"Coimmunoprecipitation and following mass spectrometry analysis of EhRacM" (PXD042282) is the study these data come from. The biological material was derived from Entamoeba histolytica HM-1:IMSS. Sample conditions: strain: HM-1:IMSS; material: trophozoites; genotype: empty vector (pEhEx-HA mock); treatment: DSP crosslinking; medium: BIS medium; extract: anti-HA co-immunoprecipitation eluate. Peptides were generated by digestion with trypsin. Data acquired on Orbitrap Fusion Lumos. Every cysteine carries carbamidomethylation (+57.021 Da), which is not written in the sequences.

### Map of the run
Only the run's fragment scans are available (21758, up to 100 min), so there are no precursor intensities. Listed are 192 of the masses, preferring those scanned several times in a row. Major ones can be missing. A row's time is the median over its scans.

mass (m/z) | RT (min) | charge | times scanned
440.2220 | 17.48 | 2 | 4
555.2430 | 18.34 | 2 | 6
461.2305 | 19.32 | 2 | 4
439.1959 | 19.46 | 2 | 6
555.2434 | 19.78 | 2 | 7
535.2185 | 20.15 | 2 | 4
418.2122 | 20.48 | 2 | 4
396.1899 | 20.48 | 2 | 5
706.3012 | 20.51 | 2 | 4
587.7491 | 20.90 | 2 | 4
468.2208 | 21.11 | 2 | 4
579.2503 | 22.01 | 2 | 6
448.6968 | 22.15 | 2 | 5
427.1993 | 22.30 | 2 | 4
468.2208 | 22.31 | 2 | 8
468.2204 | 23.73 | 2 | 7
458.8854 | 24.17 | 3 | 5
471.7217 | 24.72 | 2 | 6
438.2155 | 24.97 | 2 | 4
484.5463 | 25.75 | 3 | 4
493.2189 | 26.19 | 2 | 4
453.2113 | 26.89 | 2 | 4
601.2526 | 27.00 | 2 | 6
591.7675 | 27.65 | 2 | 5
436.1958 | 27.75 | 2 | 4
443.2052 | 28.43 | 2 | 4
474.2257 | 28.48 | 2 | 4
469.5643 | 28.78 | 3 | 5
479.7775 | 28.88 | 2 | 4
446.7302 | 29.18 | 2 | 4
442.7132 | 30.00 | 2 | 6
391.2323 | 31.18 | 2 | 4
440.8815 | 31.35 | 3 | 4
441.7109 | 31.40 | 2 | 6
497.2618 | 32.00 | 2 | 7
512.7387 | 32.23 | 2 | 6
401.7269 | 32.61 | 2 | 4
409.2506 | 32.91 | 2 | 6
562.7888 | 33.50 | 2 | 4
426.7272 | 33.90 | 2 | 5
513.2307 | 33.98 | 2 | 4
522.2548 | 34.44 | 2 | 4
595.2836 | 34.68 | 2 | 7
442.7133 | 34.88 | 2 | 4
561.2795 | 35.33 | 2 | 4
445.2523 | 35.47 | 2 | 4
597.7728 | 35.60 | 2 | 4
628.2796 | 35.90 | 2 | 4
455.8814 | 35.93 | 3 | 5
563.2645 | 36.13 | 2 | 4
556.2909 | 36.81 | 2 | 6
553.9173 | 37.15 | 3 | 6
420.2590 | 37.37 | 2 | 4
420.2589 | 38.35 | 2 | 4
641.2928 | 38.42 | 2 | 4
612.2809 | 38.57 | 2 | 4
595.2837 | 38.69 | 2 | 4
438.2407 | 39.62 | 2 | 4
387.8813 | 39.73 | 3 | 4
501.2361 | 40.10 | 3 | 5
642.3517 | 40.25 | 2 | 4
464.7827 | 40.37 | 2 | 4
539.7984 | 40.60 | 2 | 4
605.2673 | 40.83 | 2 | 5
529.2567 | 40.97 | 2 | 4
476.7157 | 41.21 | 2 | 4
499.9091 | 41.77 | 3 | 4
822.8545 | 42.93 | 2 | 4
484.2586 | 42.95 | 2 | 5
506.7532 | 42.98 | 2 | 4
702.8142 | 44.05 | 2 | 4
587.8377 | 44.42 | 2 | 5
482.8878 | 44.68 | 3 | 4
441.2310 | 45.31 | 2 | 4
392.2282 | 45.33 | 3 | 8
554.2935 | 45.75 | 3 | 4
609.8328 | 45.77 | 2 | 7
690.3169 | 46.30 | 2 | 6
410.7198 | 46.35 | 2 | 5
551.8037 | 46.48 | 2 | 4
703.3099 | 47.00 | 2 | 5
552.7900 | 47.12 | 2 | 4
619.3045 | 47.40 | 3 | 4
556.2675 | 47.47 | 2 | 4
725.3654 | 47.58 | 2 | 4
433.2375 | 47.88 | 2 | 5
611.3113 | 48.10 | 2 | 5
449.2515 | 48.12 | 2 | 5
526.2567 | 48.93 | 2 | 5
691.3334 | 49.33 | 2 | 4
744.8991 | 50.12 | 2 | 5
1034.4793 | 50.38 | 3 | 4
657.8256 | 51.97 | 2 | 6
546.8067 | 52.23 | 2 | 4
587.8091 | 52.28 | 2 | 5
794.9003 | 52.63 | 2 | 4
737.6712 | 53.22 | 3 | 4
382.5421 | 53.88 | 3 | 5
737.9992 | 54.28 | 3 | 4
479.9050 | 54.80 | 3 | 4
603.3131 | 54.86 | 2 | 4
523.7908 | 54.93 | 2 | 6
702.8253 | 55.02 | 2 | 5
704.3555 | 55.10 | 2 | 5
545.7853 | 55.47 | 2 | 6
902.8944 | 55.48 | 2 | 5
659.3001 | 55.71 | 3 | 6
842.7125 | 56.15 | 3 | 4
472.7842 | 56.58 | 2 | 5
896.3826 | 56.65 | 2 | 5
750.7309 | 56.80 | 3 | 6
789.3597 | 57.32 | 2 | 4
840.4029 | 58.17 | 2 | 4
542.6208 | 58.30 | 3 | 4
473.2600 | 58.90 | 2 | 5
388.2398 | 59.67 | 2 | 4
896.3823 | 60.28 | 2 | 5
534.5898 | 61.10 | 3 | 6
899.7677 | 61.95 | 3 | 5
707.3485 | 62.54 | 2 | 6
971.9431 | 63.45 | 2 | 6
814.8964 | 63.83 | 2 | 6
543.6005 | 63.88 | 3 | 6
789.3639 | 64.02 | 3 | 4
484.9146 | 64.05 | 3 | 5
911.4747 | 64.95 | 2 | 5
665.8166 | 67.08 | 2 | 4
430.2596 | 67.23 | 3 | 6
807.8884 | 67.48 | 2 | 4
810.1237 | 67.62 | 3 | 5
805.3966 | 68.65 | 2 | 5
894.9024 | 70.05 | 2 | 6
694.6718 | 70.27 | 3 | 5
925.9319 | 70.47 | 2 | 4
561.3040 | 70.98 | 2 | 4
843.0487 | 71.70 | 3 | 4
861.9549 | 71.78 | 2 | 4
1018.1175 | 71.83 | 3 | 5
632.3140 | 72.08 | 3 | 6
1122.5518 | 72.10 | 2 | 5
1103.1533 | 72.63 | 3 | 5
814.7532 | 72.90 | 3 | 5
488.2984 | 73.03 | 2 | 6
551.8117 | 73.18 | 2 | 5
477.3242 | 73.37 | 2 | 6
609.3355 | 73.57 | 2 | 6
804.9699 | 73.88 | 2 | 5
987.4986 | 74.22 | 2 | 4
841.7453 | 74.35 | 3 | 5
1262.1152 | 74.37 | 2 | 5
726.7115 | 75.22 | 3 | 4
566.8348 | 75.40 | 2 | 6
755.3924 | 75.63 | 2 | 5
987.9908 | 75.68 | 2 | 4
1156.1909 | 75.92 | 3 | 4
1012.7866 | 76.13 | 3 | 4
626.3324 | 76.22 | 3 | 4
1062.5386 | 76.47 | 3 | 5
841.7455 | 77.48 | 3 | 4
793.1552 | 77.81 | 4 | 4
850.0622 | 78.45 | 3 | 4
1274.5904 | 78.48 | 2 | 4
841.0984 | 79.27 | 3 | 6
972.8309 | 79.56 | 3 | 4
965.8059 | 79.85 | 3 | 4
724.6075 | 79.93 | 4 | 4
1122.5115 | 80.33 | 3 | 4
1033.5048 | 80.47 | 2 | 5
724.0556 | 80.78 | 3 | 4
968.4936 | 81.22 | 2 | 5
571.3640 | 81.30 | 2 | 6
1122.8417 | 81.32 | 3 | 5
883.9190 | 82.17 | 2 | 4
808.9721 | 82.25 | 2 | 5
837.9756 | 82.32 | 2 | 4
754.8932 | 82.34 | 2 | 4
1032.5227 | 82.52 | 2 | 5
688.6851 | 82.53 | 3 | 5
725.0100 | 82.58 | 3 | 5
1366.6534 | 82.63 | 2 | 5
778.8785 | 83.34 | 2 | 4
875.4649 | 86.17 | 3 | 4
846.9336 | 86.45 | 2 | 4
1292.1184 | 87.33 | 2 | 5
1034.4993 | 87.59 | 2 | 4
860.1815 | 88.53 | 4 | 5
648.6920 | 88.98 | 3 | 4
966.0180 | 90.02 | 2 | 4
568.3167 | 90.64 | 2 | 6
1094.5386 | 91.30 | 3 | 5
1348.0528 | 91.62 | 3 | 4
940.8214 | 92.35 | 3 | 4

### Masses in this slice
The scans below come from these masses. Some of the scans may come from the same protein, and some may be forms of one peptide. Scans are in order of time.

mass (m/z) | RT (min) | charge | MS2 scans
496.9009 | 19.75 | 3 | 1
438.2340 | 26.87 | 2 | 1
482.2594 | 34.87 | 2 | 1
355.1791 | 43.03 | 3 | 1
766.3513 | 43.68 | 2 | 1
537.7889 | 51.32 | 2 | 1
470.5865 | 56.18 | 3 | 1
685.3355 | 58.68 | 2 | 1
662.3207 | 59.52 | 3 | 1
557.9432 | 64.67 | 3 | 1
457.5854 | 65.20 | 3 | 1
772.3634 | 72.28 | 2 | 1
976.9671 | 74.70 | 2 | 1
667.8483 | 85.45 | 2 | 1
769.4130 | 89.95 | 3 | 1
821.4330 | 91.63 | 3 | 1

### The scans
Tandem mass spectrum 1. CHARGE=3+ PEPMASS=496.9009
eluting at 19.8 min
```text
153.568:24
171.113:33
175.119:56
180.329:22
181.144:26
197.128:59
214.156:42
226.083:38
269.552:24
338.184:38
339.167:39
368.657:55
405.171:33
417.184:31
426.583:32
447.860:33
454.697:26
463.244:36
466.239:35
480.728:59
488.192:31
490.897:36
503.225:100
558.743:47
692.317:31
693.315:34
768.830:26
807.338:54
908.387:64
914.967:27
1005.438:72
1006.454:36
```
Annotated peaks:
y_1	175.119
y_3	463.244
y_5	692.317
y_6	807.338
y_7	908.387
y_7++	454.697
y_8	1005.438
y_8++	503.225
y_9-NH3++	558.743
b_3-H2O	338.184
b_3-NH3	339.167
b_4-H2O	466.239
a_2	214.156
prec-H2O+++	490.897
Top hit: QLNQPTDNDCKR [high]

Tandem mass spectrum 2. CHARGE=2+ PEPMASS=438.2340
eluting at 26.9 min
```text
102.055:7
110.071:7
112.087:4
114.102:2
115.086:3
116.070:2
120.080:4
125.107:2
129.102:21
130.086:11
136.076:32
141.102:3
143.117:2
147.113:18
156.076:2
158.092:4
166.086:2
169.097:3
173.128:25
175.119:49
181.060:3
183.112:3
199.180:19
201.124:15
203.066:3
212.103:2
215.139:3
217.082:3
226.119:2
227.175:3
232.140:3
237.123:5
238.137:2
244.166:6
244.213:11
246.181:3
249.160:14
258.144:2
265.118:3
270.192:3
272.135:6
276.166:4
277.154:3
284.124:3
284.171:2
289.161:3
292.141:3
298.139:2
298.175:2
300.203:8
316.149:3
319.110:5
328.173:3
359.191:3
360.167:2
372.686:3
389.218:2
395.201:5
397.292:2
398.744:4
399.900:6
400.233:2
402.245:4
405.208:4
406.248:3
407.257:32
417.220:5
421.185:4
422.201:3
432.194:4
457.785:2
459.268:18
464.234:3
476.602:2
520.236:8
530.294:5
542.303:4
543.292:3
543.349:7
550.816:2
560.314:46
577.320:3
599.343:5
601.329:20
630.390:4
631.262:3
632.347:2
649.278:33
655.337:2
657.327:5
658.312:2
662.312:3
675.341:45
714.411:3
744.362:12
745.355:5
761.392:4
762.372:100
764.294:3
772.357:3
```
Annotated peaks:
y_1	175.119
y_2	289.161
y_3	402.245
y_4	459.268
y_5	560.314
y_6	675.341
y_7	762.372
b_2	201.124
b_3	316.149
y_1-NH3	158.092
y_2-NH3	272.135
y_5-H2O	542.303
y_5-NH3	543.292
y_6-H2O	657.327
y_6-NH3	658.312
y_7-H2O	744.362
y_7-H2O++	372.686
b_2-H2O	183.112
b_3-H2O	298.139
a_2	173.128
int SD	203.066
int DT	217.082
immonium R-NH3	112.087
Top hit: ISDTGINR [high]

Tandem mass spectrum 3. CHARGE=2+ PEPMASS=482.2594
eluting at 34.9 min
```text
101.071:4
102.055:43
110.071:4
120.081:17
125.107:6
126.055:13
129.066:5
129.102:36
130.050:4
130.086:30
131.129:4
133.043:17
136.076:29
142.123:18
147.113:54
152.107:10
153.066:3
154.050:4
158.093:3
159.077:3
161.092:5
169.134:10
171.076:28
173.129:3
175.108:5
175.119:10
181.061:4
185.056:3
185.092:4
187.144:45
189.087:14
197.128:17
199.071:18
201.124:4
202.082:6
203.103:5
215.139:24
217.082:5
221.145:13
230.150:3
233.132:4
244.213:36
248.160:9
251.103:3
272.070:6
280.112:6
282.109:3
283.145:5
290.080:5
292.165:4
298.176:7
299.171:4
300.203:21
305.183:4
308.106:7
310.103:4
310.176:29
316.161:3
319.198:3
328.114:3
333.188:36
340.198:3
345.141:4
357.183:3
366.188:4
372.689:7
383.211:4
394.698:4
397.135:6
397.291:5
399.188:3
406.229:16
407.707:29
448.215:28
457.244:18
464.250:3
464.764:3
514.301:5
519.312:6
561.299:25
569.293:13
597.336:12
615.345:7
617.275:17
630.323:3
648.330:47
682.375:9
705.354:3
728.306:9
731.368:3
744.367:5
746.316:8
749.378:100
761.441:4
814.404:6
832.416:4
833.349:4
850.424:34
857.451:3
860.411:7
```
Annotated peaks:
y_1	175.119
y_3	333.188
y_4	448.215
y_5	561.299
y_6	648.330
y_7	749.378
y_8	850.424
b_2	215.139
y_1-NH3	158.093
y_3-NH3	316.161
y_6-H2O	630.323
y_7-H2O	731.368
y_7-H2O++	366.188
y_8-H2O	832.416
b_2-H2O	197.128
b_3-H2O	298.176
a_2	187.144
Top hit: LTTSLDTGR [high]
Probable co-eluting peptide: ESECFYK/2 at m/z 481.70, with y_1 147.113, b_2 217.082, y_2 310.176, y_3 457.244, y_4 617.275, y_5 746.316, y_6 833.349

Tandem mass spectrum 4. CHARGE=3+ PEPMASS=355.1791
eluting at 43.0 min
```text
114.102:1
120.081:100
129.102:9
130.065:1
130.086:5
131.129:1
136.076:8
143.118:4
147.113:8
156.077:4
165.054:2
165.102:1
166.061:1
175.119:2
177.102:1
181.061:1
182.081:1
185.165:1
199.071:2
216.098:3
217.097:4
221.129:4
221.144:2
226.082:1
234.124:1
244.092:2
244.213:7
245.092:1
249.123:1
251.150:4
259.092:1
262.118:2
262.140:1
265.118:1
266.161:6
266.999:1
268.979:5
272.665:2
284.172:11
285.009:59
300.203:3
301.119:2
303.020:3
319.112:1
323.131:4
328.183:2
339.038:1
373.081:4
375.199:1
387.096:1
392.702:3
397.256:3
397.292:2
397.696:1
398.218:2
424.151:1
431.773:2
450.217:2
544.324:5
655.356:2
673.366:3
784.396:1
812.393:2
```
Annotated peaks:
y_1	147.113
y_2	284.172
y_3	397.256
y_4	544.324
y_4++	272.665
y_5	673.366
b_2	262.118
y_1-H2O	129.102
y_1-NH3	130.086
y_2-H2O	266.161
y_5-H2O	655.356
y_5-H2O++	328.183
y_6-H2O	784.396
y_6-H2O++	392.702
y_7-NH3++	450.217
b_2-NH3	245.092
a_2	234.124
int NE-CO	216.098
int NE-H2O	226.082
int NE	244.092
int IH	251.150
int EE	259.092
int FIH	398.218
immonium F	120.081
Top hit: FNEEFIHK [high]

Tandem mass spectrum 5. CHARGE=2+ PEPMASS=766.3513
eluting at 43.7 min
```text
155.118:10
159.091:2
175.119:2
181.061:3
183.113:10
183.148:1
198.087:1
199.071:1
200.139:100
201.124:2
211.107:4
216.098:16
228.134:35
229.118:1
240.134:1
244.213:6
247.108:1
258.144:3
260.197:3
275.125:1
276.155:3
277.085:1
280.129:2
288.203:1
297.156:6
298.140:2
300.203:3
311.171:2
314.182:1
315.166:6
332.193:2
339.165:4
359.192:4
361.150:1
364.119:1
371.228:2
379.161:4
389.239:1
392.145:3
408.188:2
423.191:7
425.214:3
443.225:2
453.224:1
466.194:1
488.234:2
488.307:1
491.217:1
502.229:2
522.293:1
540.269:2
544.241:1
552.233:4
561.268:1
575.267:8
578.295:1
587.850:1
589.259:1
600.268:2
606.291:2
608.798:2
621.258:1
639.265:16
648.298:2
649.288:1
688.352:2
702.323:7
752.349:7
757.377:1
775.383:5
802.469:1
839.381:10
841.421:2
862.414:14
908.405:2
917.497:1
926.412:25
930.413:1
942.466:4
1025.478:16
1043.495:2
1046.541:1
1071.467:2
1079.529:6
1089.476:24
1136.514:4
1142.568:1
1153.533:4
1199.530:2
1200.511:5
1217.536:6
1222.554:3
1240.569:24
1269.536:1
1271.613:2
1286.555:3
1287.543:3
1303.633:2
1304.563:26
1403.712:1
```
Annotated peaks:
y_2	276.155
y_3	423.191
y_4	552.233
y_5	639.265
y_6	752.349
y_7	839.381
y_8	926.412
y_9	1089.476
y_10	1217.536
y_11	1304.563
b_2	228.134
b_3	315.166
b_4	443.225
b_5	606.291
y_2-H2O	258.144
y_3-CH4SO	359.192
y_4-CH4SO	488.234
y_5-CH4SO	575.267
y_5-H2O	621.258
y_6-CH4SO	688.352
y_7-CH4SO	775.383
y_8-CH4SO	862.414
y_8-H2O	908.405
y_9-CH4SO	1025.478
y_9-H2O	1071.467
y_10-CH4SO	1153.533
y_10-H2O	1199.530
y_10-NH3	1200.511
y_10-H2O++	600.268
y_11-CH4SO	1240.569
y_11-H2O	1286.555
y_11-NH3	1287.543
b_2-NH3	211.107
b_3-H2O	297.156
b_3-NH3	298.140
b_4-H2O	425.214
b_5-NH3	589.259
a_2	200.139
a_5	578.295
int IS-H2O	183.113
int SQ-H2O	198.087
int IS	201.124
int SQ	216.098
int EM(+15.99)	277.085
int SQY-H2O	361.150
int SEM(+15.99)	364.119
int SQY	379.161
int SQYS	466.194
Top hit: NISQYSSLSEM(+15.99)EK [high]

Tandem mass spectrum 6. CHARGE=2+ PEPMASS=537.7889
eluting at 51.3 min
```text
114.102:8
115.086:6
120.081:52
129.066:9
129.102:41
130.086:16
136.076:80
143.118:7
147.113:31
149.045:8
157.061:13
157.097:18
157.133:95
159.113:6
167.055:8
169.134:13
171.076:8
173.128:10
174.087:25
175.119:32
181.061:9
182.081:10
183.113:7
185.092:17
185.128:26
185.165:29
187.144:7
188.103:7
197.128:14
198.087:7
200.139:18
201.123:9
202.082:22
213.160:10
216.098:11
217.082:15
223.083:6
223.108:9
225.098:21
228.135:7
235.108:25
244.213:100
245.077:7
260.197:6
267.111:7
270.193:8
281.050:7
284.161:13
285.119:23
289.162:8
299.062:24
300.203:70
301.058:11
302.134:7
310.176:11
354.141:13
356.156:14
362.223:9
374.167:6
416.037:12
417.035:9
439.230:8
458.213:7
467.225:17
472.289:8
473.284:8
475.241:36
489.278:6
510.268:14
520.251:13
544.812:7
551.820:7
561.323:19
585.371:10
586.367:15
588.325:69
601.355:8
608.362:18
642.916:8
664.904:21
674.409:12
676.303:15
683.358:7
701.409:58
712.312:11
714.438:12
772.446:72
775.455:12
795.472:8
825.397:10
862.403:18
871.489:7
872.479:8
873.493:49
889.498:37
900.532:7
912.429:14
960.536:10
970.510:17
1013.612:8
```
Annotated peaks:
y_1	175.119
y_2	289.162
y_3	475.241
y_4	588.325
y_5	701.409
y_6	772.446
y_7	873.493
b_2	202.082
b_4	374.167
y_3-NH3	458.213
b_3-H2O	285.119
b_4-H2O	356.156
a_2	174.087
Top hit: NSTAIIWNR [high]
Probable co-eluting peptide: AINTITEAIK/2 at m/z 537.31, with y_1 147.113, b_2 185.128, y_2 260.197, y_5 561.323, y_6 674.409, y_7 775.455, y_8 889.498

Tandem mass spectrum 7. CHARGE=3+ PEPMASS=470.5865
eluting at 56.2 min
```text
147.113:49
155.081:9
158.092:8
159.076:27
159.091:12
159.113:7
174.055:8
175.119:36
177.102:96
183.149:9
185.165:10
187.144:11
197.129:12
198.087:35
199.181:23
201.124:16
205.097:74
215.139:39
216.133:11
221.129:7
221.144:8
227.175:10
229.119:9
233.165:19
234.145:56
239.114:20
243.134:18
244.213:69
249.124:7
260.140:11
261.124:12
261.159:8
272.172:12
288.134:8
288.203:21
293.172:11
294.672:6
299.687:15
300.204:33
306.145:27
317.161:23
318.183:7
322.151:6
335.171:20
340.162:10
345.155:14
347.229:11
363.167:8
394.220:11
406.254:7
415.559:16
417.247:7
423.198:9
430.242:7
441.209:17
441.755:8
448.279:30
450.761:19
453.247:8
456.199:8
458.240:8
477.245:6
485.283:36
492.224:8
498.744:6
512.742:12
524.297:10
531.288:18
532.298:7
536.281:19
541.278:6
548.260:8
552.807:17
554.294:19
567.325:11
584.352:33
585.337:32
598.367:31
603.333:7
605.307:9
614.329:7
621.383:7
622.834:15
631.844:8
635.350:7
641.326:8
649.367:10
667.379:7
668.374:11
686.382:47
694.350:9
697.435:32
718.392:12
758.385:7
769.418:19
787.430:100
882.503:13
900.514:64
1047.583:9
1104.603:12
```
Annotated peaks:
y_1	147.113
y_2	234.145
y_3	347.229
y_4	448.279
y_5	585.337
y_5++	293.172
y_6	686.382
y_7	787.430
y_7++	394.220
y_8	900.514
y_8++	450.761
y_9	1047.583
y_9++	524.297
y_10	1104.603
y_10++	552.807
y_11++	603.333
y_12++	631.844
b_2	205.097
b_3	306.145
b_4	363.167
y_2-H2O	216.133
y_5-H2O	567.325
y_6-H2O	668.374
y_7-H2O	769.418
y_8-H2O	882.503
y_8-H2O++	441.755
y_12-H2O++	622.834
b_3-H2O	288.134
b_4-H2O	345.155
b_5-H2O	492.224
b_6-H2O	605.307
a_2	177.102
a_4	335.171
int GT	159.076
int LT-CO	187.144
int LT-H2O	197.129
int IS	201.124
int LT	215.139
int FL-CO	233.165
int TH	239.114
int FL	261.159
int GFL	318.183
int TTH-H2O	322.151
int TTH	340.162
int TTHT	441.209
int LTTH	453.247
Top hit: FGTGFLTTHTISK [high]

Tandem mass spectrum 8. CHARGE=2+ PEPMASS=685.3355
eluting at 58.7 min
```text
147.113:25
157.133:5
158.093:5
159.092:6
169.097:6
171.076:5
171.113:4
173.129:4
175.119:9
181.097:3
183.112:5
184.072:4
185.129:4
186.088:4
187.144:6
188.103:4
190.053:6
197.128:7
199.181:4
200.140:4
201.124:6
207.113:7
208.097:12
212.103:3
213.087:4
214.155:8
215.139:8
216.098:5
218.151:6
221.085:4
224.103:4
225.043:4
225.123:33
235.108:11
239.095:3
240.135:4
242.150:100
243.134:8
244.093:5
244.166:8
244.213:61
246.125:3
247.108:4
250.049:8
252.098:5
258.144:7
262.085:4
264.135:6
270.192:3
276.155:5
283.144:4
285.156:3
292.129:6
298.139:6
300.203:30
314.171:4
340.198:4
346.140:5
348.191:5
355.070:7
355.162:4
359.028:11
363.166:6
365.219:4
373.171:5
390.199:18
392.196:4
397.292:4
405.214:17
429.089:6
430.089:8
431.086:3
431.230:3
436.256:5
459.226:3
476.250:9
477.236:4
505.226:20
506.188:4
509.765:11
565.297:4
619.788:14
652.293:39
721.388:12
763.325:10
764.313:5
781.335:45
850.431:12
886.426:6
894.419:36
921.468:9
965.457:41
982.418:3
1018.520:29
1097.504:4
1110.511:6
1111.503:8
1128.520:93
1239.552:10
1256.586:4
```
Annotated peaks:
y_1	147.113
y_2	276.155
y_3	390.199
y_4	505.226
y_5	652.293
y_6	781.335
y_7	894.419
y_8	965.457
y_9	1128.520
y_10	1256.586
b_2	242.150
b_3	405.214
b_4	476.250
y_2-H2O	258.144
y_3-NH3	373.171
y_6-H2O	763.325
y_6-NH3	764.313
y_9-H2O	1110.511
y_9-NH3	1111.503
y_10-NH3	1239.552
y_10-H2O++	619.788
b_2-NH3	225.123
b_4-NH3	459.226
a_2	214.155
int AI-CO	157.133
int AI	185.129
int YA-CO	207.113
int IE-CO	215.139
int NE-CO	216.098
int YA	235.108
int IE	243.134
int NE	244.093
int QY-CO	264.135
int QY	292.129
int AIE	314.171
int YAI	348.191
int QYA	363.166
int YAIE	477.236
int EFDN	506.188
Top hit: IQYAIEFDNEK [high]

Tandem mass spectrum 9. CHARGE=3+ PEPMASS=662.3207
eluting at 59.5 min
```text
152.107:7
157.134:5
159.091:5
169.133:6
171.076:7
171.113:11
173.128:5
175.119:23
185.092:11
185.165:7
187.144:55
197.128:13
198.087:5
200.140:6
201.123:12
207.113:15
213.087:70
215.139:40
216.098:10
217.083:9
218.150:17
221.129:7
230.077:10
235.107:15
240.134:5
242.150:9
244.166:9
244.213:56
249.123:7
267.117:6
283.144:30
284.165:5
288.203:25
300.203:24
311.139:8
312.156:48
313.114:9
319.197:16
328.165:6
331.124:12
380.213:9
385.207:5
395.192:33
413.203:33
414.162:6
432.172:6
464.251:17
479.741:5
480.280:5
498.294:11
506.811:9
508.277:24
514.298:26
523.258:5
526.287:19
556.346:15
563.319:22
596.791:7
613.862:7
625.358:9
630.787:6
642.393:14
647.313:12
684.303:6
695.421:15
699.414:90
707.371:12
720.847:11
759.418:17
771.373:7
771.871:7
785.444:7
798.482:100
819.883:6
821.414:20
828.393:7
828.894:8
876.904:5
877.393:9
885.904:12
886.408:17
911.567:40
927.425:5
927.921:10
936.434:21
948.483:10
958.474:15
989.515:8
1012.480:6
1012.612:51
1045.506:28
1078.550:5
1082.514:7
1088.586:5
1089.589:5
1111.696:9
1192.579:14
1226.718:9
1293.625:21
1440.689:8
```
Annotated peaks:
y_2	218.150
y_3	319.197
y_5	563.319
y_7	707.371
y_8	821.414
y_9	958.474
y_9++	479.741
y_10	1045.506
y_10++	523.258
y_11	1192.579
y_11++	596.791
y_12	1293.625
y_12++	647.313
y_13	1440.689
y_13++	720.847
y_14++	771.373
y_15++	828.393
y_16++	885.904
y_17++	936.434
b_2	215.139
y_2-H2O	200.140
y_2-NH3	201.123
y_15-NH3++	819.883
y_16-H2O++	876.904
y_16-NH3++	877.393
y_17-H2O++	927.425
y_17-NH3++	927.921
b_2-H2O	197.128
b_3-H2O	312.156
b_11-H2O++	630.787
a_2	187.144
int TDN-H2O	313.114
int TDN	331.124
int TDNT	432.172
y_14++ M+1	771.871
y_15++ M+1	828.894
y_16++ M+1	886.408
Top hit: ITDNTFTFSHNGSPFTAK [high]

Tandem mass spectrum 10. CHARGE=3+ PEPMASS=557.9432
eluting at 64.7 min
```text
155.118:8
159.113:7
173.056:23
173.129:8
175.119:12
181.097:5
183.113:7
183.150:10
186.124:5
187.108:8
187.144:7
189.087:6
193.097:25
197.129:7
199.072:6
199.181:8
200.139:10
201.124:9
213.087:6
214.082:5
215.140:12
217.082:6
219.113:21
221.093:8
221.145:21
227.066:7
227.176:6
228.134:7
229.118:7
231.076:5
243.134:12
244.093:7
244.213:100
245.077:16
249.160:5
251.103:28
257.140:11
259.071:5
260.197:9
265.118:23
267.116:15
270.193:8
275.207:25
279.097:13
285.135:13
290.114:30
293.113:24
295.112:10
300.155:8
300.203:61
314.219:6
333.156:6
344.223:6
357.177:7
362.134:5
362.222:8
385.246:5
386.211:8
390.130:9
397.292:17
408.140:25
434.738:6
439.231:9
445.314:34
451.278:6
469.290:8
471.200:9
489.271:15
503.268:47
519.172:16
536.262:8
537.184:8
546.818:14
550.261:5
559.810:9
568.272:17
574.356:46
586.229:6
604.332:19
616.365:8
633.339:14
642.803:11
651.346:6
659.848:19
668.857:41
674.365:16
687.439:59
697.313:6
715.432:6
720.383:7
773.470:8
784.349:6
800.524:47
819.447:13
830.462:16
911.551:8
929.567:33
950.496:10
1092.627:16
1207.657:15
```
Annotated peaks:
y_2	275.207
y_4	445.314
y_5	574.356
y_6	687.439
y_6++	344.223
y_7	800.524
y_8	929.567
y_9	1092.627
y_9++	546.818
y_10	1207.657
y_10++	604.332
y_11++	668.857
b_2	173.056
y_8-H2O	911.551
y_11-H2O++	659.848
int LEG	300.155
int YED-H2O	390.130
int YED	408.140
int EDYE	537.184
Top hit: DGYEDYELLEGIKK [high]

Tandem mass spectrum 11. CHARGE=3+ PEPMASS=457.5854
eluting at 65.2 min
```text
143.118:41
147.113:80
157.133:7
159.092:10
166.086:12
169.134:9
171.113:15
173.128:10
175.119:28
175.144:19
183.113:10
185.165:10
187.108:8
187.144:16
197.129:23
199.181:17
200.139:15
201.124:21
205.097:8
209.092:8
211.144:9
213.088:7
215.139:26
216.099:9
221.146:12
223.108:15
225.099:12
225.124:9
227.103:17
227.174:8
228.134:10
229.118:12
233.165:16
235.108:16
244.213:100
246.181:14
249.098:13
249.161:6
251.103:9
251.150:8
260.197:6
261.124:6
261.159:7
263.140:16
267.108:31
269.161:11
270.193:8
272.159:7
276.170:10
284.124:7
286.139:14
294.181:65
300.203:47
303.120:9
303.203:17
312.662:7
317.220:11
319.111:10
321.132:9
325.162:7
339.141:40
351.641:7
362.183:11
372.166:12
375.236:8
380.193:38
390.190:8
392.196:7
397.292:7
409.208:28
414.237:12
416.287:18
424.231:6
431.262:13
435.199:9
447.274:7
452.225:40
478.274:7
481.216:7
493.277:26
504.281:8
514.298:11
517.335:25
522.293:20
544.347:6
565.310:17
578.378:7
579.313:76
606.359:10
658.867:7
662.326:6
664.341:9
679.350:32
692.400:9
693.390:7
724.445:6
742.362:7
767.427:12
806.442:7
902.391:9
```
Annotated peaks:
y_1	147.113
y_2	294.181
y_3	409.208
y_4	522.293
y_5	579.313
y_6	692.400
y_7	806.442
b_3	339.141
b_4	452.225
b_5	565.310
b_6	679.350
y_2-H2O	276.170
y_4-H2O	504.281
b_3-H2O	321.132
b_4-NH3	435.199
b_6-NH3	662.326
a_4	424.231
int GLD	286.139
int HIIN	478.274
Top hit: NSHIINLGLDFK [high]

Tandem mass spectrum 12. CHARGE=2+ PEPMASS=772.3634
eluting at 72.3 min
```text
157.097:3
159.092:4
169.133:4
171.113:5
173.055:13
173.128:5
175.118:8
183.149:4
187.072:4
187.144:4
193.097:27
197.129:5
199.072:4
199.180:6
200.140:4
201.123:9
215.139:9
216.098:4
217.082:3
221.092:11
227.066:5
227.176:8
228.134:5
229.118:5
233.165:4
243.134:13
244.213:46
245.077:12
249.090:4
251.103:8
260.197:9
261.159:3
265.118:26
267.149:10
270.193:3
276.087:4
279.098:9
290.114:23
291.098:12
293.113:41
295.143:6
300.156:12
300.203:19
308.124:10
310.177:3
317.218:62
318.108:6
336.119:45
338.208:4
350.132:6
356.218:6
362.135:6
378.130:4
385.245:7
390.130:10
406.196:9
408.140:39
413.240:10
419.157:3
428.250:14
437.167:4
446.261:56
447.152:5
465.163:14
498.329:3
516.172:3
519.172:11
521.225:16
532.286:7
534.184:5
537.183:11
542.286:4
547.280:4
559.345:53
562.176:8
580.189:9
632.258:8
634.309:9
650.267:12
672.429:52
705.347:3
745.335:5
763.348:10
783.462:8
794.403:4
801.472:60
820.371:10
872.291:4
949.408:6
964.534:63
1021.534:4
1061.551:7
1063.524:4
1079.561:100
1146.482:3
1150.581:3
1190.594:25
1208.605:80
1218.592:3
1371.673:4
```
Relative to scan 10, this peptide measures about 128.10 Da lighter. Shared peaks include that scan's b_2. Shifted by that mass: that scan's y_4 to 317.218 (y_3 here), y_5 to 446.261 (y_4 here), y_6 to 559.345 (y_5 here), y_7 to 672.429 (y_6 here), y_8 to 801.472 (y_7 here).
Annotated peaks:
y_2	260.197
y_3	317.218
y_4	446.261
y_5	559.345
y_6	672.429
y_7	801.472
y_8	964.534
y_9	1079.561
y_10	1208.605
y_11	1371.673
b_2	173.055
b_3	336.119
b_4	465.163
b_5	580.189
b_7	872.291
y_4-H2O	428.250
y_7-H2O	783.462
y_9-H2O	1061.551
y_10-H2O	1190.594
b_3-H2O	318.108
b_4-H2O	447.152
b_5-H2O	562.176
a_3	308.124
a_4	437.167
int GI	171.113
int EG	187.072
int GY-CO	193.097
int LL-CO	199.180
int EL-CO	215.139
int ED-CO	217.082
int GY	221.092
int ED-H2O	227.066
int LL	227.176
int EL	243.134
int ED	245.077
int DY-CO	251.103
int YE-CO	265.118
int DY	279.098
int YE	293.113
int LEG	300.156
int ELL-H2O	338.208
int GYE	350.132
int ELL	356.218
int YED-H2O	390.130
int YEL	406.196
int YED	408.140
int LLEG	413.240
int DYEL	521.225
int EDYE	537.183
Top hit: DGYEDYELLEGIK [high]

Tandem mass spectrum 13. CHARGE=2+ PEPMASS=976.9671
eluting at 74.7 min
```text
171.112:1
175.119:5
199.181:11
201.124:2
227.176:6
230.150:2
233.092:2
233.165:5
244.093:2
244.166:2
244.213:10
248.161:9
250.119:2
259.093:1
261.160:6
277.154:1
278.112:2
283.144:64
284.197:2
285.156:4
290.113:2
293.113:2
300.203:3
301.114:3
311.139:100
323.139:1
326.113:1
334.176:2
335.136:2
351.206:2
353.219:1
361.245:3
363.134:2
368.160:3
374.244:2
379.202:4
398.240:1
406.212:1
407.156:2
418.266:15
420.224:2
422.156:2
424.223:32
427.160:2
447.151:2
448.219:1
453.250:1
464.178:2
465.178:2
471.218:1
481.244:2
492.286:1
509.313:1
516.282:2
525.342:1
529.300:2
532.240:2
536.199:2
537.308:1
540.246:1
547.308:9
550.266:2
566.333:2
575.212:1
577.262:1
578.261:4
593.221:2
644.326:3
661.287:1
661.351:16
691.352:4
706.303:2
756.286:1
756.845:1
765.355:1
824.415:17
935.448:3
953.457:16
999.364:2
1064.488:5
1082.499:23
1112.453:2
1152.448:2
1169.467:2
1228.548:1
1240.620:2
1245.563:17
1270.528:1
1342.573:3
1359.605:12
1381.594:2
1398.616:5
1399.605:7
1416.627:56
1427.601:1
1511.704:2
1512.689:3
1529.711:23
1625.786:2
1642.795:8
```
Annotated peaks:
y_2	248.161
y_3	361.245
y_4	418.266
y_5	547.308
y_6	661.351
y_7	824.415
y_8	953.457
y_9	1082.499
y_10	1245.563
y_11	1359.605
y_12	1416.627
y_13	1529.711
y_13++	765.355
y_14	1642.795
b_2	311.139
b_3	424.223
b_4	537.308
y_2-H2O	230.150
y_5-H2O	529.300
y_6-NH3	644.326
y_8-H2O	935.448
y_9-H2O	1064.488
y_11-NH3	1342.573
y_12-H2O	1398.616
y_12-NH3	1399.605
y_13-H2O	1511.704
y_13-NH3	1512.689
y_13-NH3++	756.845
b_3-H2O	406.212
a_2	283.144
a_4	509.313
int LG	171.112
int LL-CO	199.181
int LL	227.176
int FL-CO	233.165
int NE	244.093
int NY-CO	250.119
int EE	259.093
int FL	261.160
int NY	278.112
int LLG	284.197
int LGN	285.156
int YE	293.113
int NEG	301.114
int GNY	335.136
int FLL	374.244
int LLGN	398.240
int NYE	407.156
int YEE	422.156
int LGNY	448.219
int GNYE	464.178
int NYEE	536.199
Top hit: YFLLGNYEEYNEGLTK [high]

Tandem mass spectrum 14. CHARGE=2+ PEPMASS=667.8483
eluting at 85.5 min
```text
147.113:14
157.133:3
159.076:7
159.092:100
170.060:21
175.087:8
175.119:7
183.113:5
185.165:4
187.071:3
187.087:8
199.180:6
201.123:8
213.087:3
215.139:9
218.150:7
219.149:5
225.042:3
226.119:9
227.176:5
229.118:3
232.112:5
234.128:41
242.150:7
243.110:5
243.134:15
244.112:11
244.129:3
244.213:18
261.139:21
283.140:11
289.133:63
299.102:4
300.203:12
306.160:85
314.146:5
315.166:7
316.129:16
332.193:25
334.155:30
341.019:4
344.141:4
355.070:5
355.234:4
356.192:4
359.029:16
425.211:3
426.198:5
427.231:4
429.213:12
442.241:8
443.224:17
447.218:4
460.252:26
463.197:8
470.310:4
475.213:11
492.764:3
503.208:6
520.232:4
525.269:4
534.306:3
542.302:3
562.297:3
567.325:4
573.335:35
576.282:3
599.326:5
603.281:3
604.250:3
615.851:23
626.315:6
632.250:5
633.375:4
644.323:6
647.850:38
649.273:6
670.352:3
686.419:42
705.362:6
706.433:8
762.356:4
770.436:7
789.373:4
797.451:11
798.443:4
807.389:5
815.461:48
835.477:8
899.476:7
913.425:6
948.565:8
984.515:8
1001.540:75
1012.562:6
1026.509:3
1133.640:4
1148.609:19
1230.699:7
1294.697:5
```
Annotated peaks:
y_1	147.113
y_2	218.150
y_3	332.193
y_4	460.252
y_5	573.335
y_6	686.419
y_7	815.461
y_8	1001.540
y_9	1148.609
b_2	334.155
b_3	520.232
b_4	649.273
b_5	762.356
y_2-NH3	201.123
y_3-NH3	315.166
y_4-H2O	442.241
y_4-NH3	443.224
y_7-H2O	797.451
y_8-NH3	984.515
y_8-NH3++	492.764
a_2	306.160
int LL-CO	199.180
int EL-CO	215.139
int LL	227.176
int LQ	242.150
int QN	243.110
int EL	243.134
int QNA	314.146
int WE	316.129
int LLQ	355.234
int LQN	356.192
int LQNA	427.231
int WEL	429.213
int FWE	463.197
int FWEL	576.282
immonium W	159.092
Top hit: WFWELLQNAK [high]
Probable co-eluting peptide: SALETAAYLLEVDPGQLEHVM(+15.99)LVR/4 at m/z 668.35, with b_2 159.076, y_1 175.119, y_4 534.306, y_5 633.375, b_7 644.323, y_6 770.436, b_8 807.389, y_7 899.476, y_8 1012.562, y_11 1294.697

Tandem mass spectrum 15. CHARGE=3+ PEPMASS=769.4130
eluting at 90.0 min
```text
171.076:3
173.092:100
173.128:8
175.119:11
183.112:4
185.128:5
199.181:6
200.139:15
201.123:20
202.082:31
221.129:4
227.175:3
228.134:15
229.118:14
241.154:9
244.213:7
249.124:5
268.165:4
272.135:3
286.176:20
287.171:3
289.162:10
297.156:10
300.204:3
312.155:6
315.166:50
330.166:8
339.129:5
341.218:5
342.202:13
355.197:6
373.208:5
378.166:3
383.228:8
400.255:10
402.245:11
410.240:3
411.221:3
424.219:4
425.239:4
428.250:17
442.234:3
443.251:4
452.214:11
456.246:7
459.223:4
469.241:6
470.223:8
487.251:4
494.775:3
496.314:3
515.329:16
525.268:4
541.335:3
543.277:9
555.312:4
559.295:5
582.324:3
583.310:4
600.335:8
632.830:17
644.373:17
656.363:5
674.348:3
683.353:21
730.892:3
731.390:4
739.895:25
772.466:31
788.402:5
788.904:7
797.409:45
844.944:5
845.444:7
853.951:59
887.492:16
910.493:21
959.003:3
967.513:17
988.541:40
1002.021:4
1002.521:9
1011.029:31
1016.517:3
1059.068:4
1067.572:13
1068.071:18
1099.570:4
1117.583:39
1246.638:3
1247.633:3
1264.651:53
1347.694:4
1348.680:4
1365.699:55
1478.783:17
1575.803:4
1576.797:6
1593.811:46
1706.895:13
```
Annotated peaks:
y_1	175.119
y_2	289.162
y_3	402.245
y_4	515.329
y_5	644.373
y_6	772.466
y_7	887.492
y_8	988.541
y_8++	494.775
y_9	1117.583
y_9++	559.295
y_10	1264.651
y_10++	632.830
y_11	1365.699
y_11++	683.353
y_12	1478.783
y_12++	739.895
y_13	1593.811
y_13++	797.409
y_14	1706.895
y_14++	853.951
y_15++	910.493
y_16++	967.513
y_17++	1011.029
y_18++	1067.572
b_2	173.092
b_3	286.176
b_4	373.208
b_5	487.251
b_6	600.335
y_2-NH3	272.135
y_9-H2O	1099.570
y_10-H2O	1246.638
y_10-NH3	1247.633
y_11-H2O	1347.694
y_11-NH3	1348.680
y_11-H2O++	674.348
y_12-H2O++	730.892
y_13-H2O	1575.803
y_13-NH3	1576.797
y_13-H2O++	788.402
y_14-H2O++	844.944
y_14-NH3++	845.444
y_16-NH3++	959.003
y_17-H2O++	1002.021
y_17-NH3++	1002.521
y_18-NH3++	1059.068
b_3-H2O	268.165
b_4-H2O	355.197
b_5-H2O	469.241
b_5-NH3	470.223
b_6-H2O	582.324
b_6-NH3	583.310
int LS-CO	173.128
int LS-H2O	183.112
int AL	185.128
int LI-CO	199.181
int NL-CO	200.139
int LS	201.123
int SN	202.082
int TF-CO	221.129
int LI	227.175
int NL	228.134
int ID	229.118
int TF	249.124
int LSN-H2O	297.156
int DLT-H2O	312.155
int LSN	315.166
int DLT	330.166
int NLI	341.218
int LID	342.202
int TFE	378.166
int LSNL	428.250
int IDLT	443.251
int NLID	456.246
y_12-H2O++ M+1	731.390
y_13-H2O++ M+1	788.904
y_18++ M+1	1068.071
Top hit: TALSNLIDLTFETDKELLNR [high]

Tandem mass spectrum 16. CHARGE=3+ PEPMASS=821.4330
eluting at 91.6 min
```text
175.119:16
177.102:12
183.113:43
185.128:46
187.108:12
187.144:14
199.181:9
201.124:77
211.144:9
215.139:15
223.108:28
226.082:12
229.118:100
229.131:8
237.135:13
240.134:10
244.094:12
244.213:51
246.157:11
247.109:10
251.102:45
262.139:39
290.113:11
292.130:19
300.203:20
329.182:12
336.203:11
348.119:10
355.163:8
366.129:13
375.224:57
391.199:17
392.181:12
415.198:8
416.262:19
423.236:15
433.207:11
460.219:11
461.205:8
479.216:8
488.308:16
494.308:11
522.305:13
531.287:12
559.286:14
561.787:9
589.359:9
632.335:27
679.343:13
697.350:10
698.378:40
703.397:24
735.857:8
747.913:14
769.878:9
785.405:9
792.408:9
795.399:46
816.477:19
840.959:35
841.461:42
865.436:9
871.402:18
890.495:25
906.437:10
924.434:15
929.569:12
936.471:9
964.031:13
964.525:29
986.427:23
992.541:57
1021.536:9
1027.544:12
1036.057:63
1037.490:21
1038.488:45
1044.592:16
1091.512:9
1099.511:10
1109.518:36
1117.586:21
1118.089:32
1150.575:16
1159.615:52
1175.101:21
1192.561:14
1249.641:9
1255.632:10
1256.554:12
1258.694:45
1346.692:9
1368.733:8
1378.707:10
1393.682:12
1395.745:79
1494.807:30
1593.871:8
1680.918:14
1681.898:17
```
Annotated peaks:
y_2	262.139
y_3	375.224
y_4	488.308
y_5	589.359
y_6	703.397
y_7	816.477
y_8	929.569
y_9	1044.592
y_10	1159.615
y_11	1258.694
y_12	1395.745
y_12++	698.378
y_13	1494.807
y_13++	747.913
y_14	1593.871
y_15	1680.918
y_15++	840.959
y_16++	890.495
y_17++	964.031
y_18++	992.541
y_19++	1036.057
y_20++	1117.586
y_21++	1175.101
b_2	229.118
b_3	392.181
b_4	479.216
y_19-NH3++	1027.544
b_4-H2O	461.205
a_2	201.124
int VS	187.108
int TI-CO	187.144
int TI	215.139
int YS-CO	223.108
int VH	237.135
int YS	251.102
int SGF	292.130
int LNT	329.182
int VVH	336.203
int DYS-H2O	348.119
int DYS	366.129
int SGFV	391.199
int SVVH	423.236
y_15++ M+1	841.461
y_17++ M+1	964.525
y_20++ M+1	1118.089
Top hit: LDYSGFVSVVHVDDILNTILDK [high]
Probable co-eluting peptide: AIADTGLDVLVHATEAYVSVM(+15.99)ANEYTDGLAR/4 at m/z 821.16, with y_1 175.119, b_2 185.128, y_2 246.157, y_4 416.262, y_5 531.287, y_6 632.335, y_7 795.399, y_9 1038.488, y_10 1109.518, y_11 1256.554

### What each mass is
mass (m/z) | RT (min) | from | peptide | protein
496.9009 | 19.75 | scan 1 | QLNQPTDNDCKR | Uncharacterized protein (C4LUP4)
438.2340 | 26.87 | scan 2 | ISDTGINR | Uncharacterized protein (C4LUP4)
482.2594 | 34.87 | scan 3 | LTTSLDTGR | Uncharacterized protein (C4LUP4)
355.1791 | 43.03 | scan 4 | FNEEFIHK | Uncharacterized protein (C4LUP4)
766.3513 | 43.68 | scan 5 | NISQYSSLSEM(+15.99)EK | Uncharacterized protein (C4LUP4)
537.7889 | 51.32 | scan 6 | NSTAIIWNR | Uncharacterized protein (C4LUP4)
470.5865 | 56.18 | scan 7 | FGTGFLTTHTISK | Uncharacterized protein (C4LUP4)
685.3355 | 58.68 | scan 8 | IQYAIEFDNEK | Uncharacterized protein (C4LUP4)
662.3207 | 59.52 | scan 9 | ITDNTFTFSHNGSPFTAK | Uncharacterized protein (C4LUP4)
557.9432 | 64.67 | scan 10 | DGYEDYELLEGIKK | Uncharacterized protein (C4LUP4)
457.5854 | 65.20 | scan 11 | NSHIINLGLDFK | Uncharacterized protein (C4LUP4)
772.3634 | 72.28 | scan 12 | DGYEDYELLEGIK | Uncharacterized protein (C4LUP4)
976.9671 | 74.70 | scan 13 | YFLLGNYEEYNEGLTK | Uncharacterized protein (C4LUP4)
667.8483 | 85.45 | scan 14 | WFWELLQNAK | Uncharacterized protein (C4LUP4)
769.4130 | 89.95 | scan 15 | TALSNLIDLTFETDKELLNR | Uncharacterized protein (C4LUP4)
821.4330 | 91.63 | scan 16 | LDYSGFVSVVHVDDILNTILDK | Uncharacterized protein (C4LUP4)

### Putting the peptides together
- Scans 1, 2, 3, 4, 5, 6, 7, 8, 9, 10, 11, 12, 13, 14, 15 and 16: 16 peptides of Uncharacterized protein (EHI_023330, C4LUP4). These scans cover residues 12-33, 51-68, 91-103, 130-143, 236-251, 261-271, 327-334, 470-482, 491-510, 524-545, 564-572, 616-623, 695-703 and 732-743 of its 1060 residues.